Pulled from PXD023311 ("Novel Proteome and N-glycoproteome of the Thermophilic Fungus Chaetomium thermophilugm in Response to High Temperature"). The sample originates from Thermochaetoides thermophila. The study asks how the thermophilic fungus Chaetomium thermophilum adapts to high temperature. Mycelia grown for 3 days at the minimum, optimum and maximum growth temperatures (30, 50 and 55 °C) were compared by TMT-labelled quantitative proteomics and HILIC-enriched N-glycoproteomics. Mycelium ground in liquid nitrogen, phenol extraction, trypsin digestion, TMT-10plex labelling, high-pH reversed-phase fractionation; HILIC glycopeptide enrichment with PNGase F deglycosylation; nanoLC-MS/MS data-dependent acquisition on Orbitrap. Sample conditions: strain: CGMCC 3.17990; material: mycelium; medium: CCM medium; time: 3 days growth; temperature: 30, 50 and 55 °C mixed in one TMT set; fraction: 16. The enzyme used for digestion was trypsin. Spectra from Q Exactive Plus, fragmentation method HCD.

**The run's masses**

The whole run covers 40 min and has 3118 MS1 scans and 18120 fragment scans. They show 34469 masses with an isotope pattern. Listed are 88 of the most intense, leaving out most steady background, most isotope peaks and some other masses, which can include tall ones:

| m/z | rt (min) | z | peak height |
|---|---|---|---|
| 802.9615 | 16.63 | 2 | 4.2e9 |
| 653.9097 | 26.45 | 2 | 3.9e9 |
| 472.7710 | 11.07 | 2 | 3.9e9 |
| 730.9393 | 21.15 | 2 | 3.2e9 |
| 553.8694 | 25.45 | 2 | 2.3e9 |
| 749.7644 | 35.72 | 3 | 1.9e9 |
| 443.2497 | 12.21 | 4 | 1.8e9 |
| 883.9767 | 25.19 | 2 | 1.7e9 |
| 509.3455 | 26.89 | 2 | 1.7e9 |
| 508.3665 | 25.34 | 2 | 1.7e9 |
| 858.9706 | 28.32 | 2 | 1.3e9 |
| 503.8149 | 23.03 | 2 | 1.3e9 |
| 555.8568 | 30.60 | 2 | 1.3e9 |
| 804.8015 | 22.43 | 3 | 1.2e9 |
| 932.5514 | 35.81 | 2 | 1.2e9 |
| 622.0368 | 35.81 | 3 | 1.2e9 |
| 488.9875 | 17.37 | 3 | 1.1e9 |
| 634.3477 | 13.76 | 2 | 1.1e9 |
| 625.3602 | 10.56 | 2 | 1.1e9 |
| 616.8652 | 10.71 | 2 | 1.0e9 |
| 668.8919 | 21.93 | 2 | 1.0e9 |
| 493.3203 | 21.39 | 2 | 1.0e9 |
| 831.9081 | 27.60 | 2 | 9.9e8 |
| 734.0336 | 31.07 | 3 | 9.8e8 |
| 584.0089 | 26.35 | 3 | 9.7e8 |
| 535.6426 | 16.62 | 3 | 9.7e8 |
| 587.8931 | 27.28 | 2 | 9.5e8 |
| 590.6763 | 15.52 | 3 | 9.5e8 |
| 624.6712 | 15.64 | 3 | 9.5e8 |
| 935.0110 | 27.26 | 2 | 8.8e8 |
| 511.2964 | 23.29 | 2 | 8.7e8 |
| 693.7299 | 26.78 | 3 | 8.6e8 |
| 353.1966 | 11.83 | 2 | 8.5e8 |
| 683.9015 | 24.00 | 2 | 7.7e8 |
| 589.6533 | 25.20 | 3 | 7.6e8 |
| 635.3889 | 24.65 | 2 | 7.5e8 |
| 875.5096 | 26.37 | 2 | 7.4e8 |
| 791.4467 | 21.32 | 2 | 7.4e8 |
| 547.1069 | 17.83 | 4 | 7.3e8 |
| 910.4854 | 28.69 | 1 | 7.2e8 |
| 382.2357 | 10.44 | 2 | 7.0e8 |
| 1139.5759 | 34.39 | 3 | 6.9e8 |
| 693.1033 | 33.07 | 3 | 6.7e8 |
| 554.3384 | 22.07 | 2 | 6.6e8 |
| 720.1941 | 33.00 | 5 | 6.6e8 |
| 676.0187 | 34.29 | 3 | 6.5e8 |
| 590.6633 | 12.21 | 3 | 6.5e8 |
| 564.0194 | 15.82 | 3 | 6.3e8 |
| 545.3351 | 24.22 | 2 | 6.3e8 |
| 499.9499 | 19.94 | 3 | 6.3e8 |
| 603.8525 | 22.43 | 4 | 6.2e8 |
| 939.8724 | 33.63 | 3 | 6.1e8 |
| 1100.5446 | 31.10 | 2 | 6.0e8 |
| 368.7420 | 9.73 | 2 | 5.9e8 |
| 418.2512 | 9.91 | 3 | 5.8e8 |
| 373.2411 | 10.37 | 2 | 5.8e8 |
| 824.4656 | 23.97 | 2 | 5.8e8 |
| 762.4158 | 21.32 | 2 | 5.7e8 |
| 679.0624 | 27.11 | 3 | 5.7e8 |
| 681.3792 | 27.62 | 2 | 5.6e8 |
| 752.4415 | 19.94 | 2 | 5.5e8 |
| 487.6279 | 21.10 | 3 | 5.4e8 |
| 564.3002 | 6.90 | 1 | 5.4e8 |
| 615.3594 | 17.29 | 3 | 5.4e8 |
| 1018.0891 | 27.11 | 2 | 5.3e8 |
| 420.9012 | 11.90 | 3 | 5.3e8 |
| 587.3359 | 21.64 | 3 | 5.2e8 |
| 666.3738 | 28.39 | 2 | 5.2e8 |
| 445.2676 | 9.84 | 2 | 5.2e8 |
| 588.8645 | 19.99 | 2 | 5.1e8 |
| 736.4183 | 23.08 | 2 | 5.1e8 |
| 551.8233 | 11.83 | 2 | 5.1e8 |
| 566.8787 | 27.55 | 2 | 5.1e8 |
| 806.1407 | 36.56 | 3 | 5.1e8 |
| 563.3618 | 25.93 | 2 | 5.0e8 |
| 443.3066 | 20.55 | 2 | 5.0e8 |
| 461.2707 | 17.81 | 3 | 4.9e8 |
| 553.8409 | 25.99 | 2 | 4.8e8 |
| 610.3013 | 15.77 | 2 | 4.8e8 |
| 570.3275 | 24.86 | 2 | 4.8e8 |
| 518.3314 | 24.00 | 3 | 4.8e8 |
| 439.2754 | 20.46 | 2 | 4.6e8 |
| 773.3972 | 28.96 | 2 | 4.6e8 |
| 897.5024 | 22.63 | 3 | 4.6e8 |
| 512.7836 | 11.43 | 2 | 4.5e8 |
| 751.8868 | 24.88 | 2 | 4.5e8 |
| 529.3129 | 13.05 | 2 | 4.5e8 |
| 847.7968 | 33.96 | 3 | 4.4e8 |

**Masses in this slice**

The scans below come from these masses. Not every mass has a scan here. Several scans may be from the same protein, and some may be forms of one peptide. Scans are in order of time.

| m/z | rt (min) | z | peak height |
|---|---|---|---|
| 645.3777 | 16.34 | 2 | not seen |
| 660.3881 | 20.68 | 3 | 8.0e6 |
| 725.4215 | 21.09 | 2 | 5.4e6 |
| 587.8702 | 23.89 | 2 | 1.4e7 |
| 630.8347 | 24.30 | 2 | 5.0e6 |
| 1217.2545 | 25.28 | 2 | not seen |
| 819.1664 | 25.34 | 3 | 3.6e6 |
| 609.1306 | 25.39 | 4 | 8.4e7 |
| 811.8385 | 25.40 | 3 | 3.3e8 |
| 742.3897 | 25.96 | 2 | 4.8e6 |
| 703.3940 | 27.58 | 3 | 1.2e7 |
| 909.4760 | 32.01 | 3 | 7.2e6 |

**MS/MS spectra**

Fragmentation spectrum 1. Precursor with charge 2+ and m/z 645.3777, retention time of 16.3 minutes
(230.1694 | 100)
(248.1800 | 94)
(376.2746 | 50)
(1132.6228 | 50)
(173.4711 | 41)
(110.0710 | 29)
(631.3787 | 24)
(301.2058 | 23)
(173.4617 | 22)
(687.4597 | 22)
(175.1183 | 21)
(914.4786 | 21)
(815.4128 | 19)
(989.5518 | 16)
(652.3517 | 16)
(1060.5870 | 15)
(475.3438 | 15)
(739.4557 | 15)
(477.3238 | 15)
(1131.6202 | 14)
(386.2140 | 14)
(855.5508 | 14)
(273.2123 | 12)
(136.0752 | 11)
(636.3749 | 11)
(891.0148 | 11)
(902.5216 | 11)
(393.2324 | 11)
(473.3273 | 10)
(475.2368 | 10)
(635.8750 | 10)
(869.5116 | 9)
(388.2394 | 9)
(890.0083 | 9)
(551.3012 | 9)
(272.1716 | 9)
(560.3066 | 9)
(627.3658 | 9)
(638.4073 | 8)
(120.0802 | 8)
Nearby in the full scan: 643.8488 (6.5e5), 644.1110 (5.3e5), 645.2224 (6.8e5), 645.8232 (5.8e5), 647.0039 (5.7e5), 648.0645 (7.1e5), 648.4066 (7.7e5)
Labelled peaks:
136.0752: imm Y
230.1694: whole tag
273.2123: a1
301.2058: b1
376.2746: y1
388.2394: b2
475.3438: y2
551.3012: b3
636.3749: precursor-H2O++
638.4073: y3
652.3517: b4
739.4557: y4
815.4128: b5
902.5216: y5
914.4786: b6
989.5518: y6
First choice: [TMT6plex]-ASYTYVK[TMT6plex] (confident)
Protein: von willebrand factor (VWF) type A domain-containing protein (CTHT_0026150, G0S6B4, Chaetomium thermophilum)

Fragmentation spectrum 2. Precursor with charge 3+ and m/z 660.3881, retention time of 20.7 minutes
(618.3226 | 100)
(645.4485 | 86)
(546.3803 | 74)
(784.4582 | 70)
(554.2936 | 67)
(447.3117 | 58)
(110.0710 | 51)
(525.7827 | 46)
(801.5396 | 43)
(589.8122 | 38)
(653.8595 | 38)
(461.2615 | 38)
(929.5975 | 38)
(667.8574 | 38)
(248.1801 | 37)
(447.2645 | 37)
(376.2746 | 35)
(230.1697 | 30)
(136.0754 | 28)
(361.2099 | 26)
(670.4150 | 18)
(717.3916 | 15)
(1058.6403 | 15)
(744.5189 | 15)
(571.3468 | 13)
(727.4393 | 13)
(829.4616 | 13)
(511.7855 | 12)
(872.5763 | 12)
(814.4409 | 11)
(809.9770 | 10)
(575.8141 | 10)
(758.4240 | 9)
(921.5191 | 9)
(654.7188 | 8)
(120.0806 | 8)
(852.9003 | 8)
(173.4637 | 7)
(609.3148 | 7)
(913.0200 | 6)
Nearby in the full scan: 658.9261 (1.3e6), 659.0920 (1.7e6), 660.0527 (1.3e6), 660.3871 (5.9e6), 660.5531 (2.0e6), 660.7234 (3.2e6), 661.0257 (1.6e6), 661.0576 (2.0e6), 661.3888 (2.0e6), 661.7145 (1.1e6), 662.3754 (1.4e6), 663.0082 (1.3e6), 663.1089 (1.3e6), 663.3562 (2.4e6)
Labelled peaks:
110.0710: imm H
230.1697: whole tag
361.2099: b1
376.2746: y1
447.3117: y2
461.2615: b7++
525.7827: b8++
546.3803: y3
554.2936: b9++
571.3468: b3
589.8122: b10++
609.3148: b11-H2O++
618.3226: b11++
645.4485: y4
654.7188: precursor-NH3+++
667.8574: b12++
670.4150: b4
717.3916: b13++
727.4393: b5
744.5189: y5
784.4582: b6
801.5396: y6
809.9770: y15++
872.5763: y7
921.5191: b7
929.5975: y8
1058.6403: y9
First choice: [TMT6plex]-MPLVGGHEGAGVVVAK[TMT6plex] (confident)
Protein: alcohol dehydrogenase (CTHT_0004620, G0RXX4, Chaetomium thermophilum)

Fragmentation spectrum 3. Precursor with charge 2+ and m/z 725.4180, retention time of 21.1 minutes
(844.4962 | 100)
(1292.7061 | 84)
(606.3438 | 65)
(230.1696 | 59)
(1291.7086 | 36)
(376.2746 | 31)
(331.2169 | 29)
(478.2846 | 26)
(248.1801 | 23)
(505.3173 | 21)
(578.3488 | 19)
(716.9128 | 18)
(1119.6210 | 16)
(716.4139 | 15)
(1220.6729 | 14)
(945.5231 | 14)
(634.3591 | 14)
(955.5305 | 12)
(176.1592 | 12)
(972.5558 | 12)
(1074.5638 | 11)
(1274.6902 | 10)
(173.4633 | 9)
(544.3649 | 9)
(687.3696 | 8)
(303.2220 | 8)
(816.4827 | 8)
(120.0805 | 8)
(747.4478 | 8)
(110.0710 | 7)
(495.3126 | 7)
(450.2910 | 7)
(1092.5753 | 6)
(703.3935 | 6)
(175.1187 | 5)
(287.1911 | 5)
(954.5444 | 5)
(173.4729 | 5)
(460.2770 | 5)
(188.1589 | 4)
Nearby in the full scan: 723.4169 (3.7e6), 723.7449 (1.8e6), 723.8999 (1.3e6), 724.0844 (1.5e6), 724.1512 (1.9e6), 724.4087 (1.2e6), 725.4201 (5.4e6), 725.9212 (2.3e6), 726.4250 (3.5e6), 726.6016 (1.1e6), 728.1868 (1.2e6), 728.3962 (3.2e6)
Labelled peaks:
120.0805: imm F
230.1696: whole tag
303.2220: a1
331.2169: b1
376.2746: y1
450.2910: a2
460.2770: b2-H2O
478.2846: b2
505.3173: y2
578.3488: a3
606.3438: b3
634.3591: y3
703.3935: b4
716.4139: precursor-H2O++
716.9128: precursor-NH3++
747.4478: y4
816.4827: b5
844.4962: y5
945.5231: b6
954.5444: y6-H2O
955.5305: y6-NH3
972.5558: y6
1074.5638: b7
1119.6210: y7
First choice: [TMT6plex]-TFQPLEQ[Deamidated]K[TMT6plex] (confident)
Protein: Putative nitroreductase family protein (CTHT_0068060, G0SGZ0, Chaetomium thermophilum)

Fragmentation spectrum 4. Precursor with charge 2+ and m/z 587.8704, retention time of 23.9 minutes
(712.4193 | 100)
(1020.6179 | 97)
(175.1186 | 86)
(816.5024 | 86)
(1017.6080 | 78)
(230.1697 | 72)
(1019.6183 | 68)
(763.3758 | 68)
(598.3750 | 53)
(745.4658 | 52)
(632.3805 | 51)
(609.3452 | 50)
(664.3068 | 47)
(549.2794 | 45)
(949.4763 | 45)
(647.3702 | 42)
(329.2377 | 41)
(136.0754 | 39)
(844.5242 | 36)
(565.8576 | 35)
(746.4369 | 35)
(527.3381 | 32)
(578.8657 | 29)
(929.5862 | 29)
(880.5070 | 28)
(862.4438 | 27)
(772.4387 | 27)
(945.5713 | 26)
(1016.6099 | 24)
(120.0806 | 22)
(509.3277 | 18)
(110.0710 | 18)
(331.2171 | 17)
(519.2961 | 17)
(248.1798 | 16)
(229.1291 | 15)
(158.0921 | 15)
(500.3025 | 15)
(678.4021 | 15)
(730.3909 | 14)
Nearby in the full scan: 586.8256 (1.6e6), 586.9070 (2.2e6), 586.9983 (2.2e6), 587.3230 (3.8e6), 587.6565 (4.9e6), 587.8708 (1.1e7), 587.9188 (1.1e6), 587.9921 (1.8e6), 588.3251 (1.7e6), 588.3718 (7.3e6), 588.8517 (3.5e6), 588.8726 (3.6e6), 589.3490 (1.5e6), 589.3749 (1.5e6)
Labelled peaks:
158.0921: y1-NH3
175.1186: y1
229.1291: y2-NH3
230.1697: whole tag
331.2171: b1
519.2961: b3
578.8657: precursor-H2O++
632.3805: b4
745.4658: b5
816.5024: b6
844.5242: y8
929.5862: b7
First choice: [TMT6plex]-TSTILALAR (confident)
Protein: Replication factor C subunit 3 (CTHT_0000720, G0RYV6, Chaetomium thermophilum)
Probably mixed in: [TMT6plex]-VPTANVSVVDLTC[Carbamidomethyl]R [z=3] - b3 527.3381, y4 549.2794, b4 598.3750, y5 664.3068, b5 712.4193, y6 763.3758, y7 862.4438, y8 949.4763

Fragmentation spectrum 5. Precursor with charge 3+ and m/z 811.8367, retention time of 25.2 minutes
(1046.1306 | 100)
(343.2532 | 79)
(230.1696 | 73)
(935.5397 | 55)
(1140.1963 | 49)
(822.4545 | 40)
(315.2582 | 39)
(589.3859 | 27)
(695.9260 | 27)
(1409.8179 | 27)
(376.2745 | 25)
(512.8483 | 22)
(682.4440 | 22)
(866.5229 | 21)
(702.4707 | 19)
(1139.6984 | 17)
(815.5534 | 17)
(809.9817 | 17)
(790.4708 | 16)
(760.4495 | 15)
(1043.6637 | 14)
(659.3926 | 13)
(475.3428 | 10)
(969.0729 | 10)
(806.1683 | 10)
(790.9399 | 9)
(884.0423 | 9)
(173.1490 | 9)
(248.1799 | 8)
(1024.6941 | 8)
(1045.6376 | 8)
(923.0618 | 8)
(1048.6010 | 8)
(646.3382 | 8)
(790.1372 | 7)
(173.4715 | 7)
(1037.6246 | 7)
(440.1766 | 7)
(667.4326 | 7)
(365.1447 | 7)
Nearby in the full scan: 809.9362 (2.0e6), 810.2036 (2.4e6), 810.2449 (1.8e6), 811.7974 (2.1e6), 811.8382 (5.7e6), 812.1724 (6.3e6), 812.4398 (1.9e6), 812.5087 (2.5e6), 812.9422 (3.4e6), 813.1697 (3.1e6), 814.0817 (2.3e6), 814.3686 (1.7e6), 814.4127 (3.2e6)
Labelled peaks:
230.1696: whole tag
315.2582: a1
343.2532: b1
376.2745: y1
475.3428: y2
512.8483: b5++
589.3859: y3
667.4326: b4
682.4440: PVQK[TMT6plex] internal
695.9260: b9++
702.4707: y4
760.4495: b10++
806.1683: precursor-NH3+++
809.9817: b11++
815.5534: y5
866.5229: b12++
884.0423: y12++
923.0618: b13++
1024.6941: b5
1037.6246: y15-NH3++
1043.6637: y7
1046.1306: y15++
1409.8179: y11
First choice: [TMT6plex]-IPVQK[TMT6plex]PGPDEVLINVK[TMT6plex] (confident)
Protein: alcohol dehydrogenase (CTHT_0004620, G0RXX4, Chaetomium thermophilum)

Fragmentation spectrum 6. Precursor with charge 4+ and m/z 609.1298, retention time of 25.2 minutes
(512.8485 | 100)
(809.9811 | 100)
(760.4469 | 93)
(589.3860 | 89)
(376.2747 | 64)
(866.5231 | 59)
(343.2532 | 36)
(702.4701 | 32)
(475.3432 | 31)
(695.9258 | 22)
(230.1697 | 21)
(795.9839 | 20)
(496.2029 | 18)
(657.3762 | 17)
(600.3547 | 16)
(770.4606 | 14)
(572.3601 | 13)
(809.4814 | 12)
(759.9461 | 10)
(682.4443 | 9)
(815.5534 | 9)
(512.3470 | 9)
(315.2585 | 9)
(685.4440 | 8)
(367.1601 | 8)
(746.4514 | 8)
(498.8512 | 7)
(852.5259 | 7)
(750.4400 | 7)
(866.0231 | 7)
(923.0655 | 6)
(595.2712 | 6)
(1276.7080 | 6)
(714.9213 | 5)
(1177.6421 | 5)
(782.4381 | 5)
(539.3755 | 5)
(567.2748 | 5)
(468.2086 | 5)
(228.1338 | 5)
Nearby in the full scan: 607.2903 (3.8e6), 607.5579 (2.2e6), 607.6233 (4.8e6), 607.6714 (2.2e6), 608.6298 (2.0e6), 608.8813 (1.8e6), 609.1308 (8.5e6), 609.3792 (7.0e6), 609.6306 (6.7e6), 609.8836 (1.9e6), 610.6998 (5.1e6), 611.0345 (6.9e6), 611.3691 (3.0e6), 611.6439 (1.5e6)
Same neutral mass as scan 5, at another charge and at about the same time. The peaks in common include scan 5's b11++, b12++, b13++, y1, y2, y3, y4 and y5.
Labelled peaks:
228.1338: VQ internal
230.1697: whole tag
315.2585: a1
343.2532: b1
367.1601: PGPD internal
376.2747: y1
475.3432: y2
496.2029: PGPDE internal
512.8485: b5++
539.3755: b3
572.3601: y3-NH3
589.3860: y3
595.2712: PGPDEV internal
682.4443: PVQK[TMT6plex] internal
685.4440: y4-NH3
695.9258: b9++
702.4701: y4
760.4469: b10++
809.9811: b11++
815.5534: y5
866.5231: b12++
923.0655: b13++
First choice: [TMT6plex]-IPVQK[TMT6plex]PGPDEVLINVK[TMT6plex] (confident)
Protein: alcohol dehydrogenase (CTHT_0004620, G0RXX4, Chaetomium thermophilum)

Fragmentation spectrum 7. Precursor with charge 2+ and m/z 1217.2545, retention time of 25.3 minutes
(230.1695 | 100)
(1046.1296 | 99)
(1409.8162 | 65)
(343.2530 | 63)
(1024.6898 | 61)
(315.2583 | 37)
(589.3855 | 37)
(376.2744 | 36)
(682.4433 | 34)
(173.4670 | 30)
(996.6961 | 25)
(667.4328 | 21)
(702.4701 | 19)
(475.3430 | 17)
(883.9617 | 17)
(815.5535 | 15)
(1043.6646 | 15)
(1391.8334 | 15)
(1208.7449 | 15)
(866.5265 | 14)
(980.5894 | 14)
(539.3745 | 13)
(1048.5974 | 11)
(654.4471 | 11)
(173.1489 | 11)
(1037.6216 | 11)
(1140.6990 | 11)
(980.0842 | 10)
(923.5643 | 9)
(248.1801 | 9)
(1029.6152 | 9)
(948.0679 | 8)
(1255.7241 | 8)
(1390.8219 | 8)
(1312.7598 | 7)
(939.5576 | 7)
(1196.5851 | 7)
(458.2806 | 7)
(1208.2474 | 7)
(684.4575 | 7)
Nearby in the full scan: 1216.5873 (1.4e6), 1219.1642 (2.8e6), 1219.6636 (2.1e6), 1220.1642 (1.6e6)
Same neutral mass as scan 6, in a different charge state and at about the same time. Recurring here: scan 6's b1, b3, b12++, y1, y2, y3, y4 and y5.
Labelled peaks:
230.1695: whole tag
315.2583: a1
343.2530: b1
376.2744: y1
475.3430: y2
539.3745: b3
589.3855: y3
667.4328: b4
682.4433: PVQK[TMT6plex] internal
684.4575: y4-H2O
702.4701: y4
815.5535: y5
866.5265: b12++
939.5576: y13-NH3++
948.0679: y13++
980.0842: b14++
980.5894: b14++ M+1
996.6961: a5
1024.6898: b5
1029.6152: b15++
1037.6216: y15-NH3++
1043.6646: y7
1046.1296: y15++
1208.2474: precursor-H2O++
1208.7449: precursor-NH3++
1312.7598: y10
1409.8162: y11
First choice: [TMT6plex]-IPVQK[TMT6plex]PGPDEVLINVK[TMT6plex] (confident)
Protein: alcohol dehydrogenase (CTHT_0004620, G0RXX4, Chaetomium thermophilum)

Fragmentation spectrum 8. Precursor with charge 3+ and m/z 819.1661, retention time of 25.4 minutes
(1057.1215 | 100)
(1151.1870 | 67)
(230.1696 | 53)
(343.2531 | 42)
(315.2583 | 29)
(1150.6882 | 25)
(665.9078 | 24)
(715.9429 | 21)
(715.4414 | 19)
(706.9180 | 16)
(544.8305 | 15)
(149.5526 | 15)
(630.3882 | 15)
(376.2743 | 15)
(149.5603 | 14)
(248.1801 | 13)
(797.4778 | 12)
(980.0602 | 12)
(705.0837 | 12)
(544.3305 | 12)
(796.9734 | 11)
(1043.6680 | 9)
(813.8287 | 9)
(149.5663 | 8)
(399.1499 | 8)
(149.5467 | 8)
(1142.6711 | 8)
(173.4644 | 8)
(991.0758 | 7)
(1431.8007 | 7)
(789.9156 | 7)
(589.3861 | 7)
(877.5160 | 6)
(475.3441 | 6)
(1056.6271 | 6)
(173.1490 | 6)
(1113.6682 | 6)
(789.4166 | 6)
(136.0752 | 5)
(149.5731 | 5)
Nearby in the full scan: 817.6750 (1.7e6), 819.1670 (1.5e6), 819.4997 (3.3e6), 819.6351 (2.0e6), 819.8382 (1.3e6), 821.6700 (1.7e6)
Labelled peaks: nothing assigned
First choice: none found

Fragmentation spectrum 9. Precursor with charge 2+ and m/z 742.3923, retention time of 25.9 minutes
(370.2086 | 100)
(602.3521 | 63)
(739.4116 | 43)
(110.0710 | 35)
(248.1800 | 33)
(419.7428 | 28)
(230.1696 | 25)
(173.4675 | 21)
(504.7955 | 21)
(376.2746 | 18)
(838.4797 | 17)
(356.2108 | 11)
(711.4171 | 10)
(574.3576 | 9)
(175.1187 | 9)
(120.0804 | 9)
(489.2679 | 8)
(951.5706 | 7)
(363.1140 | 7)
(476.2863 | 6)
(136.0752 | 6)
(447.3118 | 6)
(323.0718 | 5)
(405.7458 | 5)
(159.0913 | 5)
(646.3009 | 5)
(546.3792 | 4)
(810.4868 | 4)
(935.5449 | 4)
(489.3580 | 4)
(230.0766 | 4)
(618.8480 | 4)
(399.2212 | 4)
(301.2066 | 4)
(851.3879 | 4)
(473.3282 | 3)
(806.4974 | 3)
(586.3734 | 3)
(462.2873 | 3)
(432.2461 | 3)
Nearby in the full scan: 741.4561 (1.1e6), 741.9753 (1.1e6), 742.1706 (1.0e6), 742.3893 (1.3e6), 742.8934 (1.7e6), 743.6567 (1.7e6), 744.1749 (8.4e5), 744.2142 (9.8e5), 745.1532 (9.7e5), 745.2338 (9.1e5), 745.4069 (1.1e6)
Labelled peaks:
110.0710: imm H
230.0766: y3-H2O
230.1696: whole tag
301.2066: b1
363.1140: y4
399.2212: IGID internal
419.7428: b6++
432.2461: b2
476.2863: b7++
489.2679: b3
504.7955: b8++
574.3576: a4
602.3521: b4
618.8480: b10++
646.3009: y7
711.4171: a5
739.4116: b5
810.4868: a6
838.4797: b6
951.5706: b7
First choice: [TMT6plex]-AMGLHVIGIDGGD (confident)
Protein: alcohol dehydrogenase (CTHT_0004620, G0RXX4, Chaetomium thermophilum)

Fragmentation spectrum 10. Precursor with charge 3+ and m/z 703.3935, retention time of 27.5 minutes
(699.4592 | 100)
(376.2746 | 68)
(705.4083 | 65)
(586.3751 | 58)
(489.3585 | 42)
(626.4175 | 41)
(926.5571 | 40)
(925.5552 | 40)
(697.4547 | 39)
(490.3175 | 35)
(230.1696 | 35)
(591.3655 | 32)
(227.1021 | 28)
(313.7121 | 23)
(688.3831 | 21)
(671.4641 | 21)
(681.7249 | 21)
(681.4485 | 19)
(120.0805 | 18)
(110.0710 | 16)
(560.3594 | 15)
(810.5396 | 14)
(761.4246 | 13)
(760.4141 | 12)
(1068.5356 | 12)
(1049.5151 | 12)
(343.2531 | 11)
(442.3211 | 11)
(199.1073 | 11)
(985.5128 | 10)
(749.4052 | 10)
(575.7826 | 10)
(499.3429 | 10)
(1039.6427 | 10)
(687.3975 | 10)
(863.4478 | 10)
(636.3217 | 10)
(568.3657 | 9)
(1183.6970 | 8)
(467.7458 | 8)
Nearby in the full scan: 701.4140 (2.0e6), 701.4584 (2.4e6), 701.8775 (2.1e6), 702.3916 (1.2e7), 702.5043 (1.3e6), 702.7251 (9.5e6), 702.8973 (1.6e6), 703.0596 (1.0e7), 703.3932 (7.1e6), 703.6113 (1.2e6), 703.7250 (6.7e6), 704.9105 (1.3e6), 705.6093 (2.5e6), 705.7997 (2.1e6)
Labelled peaks:
110.0710: imm H
120.0805: imm F
230.1696: whole tag
313.7121: y3++
376.2746: y1
489.3585: y2
626.4175: y3
636.3217: b4
681.7249: precursor-CH4SO+++
697.4547: y4
749.4052: b5
810.5396: y5
863.4478: b6
985.5128: b8-CH4SO
1049.5151: b8
First choice: [TMT6plex]-M[Oxidation]ATSLNADTFLAHIK[TMT6plex] selected as M+1 (confident)
Protein: Putative nitroreductase family protein (CTHT_0068060, G0SGZ0, Chaetomium thermophilum)

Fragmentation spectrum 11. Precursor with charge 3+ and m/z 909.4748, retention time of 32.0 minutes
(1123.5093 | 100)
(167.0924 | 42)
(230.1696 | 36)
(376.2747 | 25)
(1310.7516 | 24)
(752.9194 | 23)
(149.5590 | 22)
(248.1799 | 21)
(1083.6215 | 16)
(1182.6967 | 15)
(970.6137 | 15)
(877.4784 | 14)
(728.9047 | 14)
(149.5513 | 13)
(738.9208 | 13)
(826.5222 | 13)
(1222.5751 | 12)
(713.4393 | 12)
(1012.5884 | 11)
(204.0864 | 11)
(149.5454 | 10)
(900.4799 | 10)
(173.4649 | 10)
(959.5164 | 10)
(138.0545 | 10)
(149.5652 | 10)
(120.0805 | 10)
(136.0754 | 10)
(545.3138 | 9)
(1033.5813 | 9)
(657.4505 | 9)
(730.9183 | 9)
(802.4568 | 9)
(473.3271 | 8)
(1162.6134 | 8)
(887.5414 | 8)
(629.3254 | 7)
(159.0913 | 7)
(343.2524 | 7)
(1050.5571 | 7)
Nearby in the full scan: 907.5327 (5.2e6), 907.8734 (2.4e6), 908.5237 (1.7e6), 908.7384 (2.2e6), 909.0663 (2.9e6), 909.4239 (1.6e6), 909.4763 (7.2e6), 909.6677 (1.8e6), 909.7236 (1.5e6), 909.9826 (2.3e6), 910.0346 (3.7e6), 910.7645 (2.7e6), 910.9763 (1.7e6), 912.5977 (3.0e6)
Labelled peaks:
120.0805: imm F
230.1696: whole tag
343.2524: b1
713.4393: b4
752.9194: b11++
802.4568: b12++
826.5222: b5
1012.5884: b7
1083.6215: b8
1123.5093: y10
1182.6967: b9
1222.5751: y11
1310.7516: b10
First choice: [TMT6plex]-IQEIIGEAVQH[Carbamidomethyl]VPSSFNSQSNR (possible)
Protein: Putative nitroreductase family protein (CTHT_0068060, G0SGZ0, Chaetomium thermophilum), if the peptide is right

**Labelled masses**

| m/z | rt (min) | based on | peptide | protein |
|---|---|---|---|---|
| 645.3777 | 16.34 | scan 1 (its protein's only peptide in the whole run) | [TMT6plex]-ASYTYVK[TMT6plex] | von willebrand factor (VWF) type A domain-containing protein (G0S6B4) (rests on one peptide) |
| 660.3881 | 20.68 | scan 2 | [TMT6plex]-MPLVGGHEGAGVVVAK[TMT6plex] | alcohol dehydrogenase (G0RXX4) |
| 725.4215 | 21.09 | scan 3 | [TMT6plex]-TFQPLEQ[Deamidated]K[TMT6plex] | Putative nitroreductase family protein (G0SGZ0) |
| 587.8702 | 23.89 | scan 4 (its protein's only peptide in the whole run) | [TMT6plex]-TSTILALAR | Replication factor C subunit 3 (G0RYV6) (rests on one peptide) |
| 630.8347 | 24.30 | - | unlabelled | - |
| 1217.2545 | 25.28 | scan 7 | [TMT6plex]-IPVQK[TMT6plex]PGPDEVLINVK[TMT6plex] | alcohol dehydrogenase (G0RXX4) |
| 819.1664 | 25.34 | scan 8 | unlabelled | - |
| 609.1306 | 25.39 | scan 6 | [TMT6plex]-IPVQK[TMT6plex]PGPDEVLINVK[TMT6plex] | alcohol dehydrogenase (G0RXX4) |
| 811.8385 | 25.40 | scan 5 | [TMT6plex]-IPVQK[TMT6plex]PGPDEVLINVK[TMT6plex] | alcohol dehydrogenase (G0RXX4) |
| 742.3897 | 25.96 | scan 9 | [TMT6plex]-AMGLHVIGIDGGD | alcohol dehydrogenase (G0RXX4) |
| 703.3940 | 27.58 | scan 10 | [TMT6plex]-M[Oxidation]ATSLNADTFLAHIK[TMT6plex] selected as M+1 | Putative nitroreductase family protein (G0SGZ0) |
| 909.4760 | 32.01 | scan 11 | [TMT6plex]-IQEIIGEAVQH[Carbamidomethyl]VPSSFNSQSNR (only a guess) | Putative nitroreductase family protein (G0SGZ0), if the peptide is right |

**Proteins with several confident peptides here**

- Scans 2, 5, 6, 7 and 9: 3 peptides of alcohol dehydrogenase (CTHT_0004620, G0RXX4, Chaetomium thermophilum). These scans cover residues 27-42, 64-79 and 196-208 of its 353 residues.
- Scans 3 and 10: 2 peptides of Putative nitroreductase family protein (CTHT_0068060, G0SGZ0, Chaetomium thermophilum). These scans cover residues 1-15 and 193-200 of its 206 residues. Scan 11 may belong here too.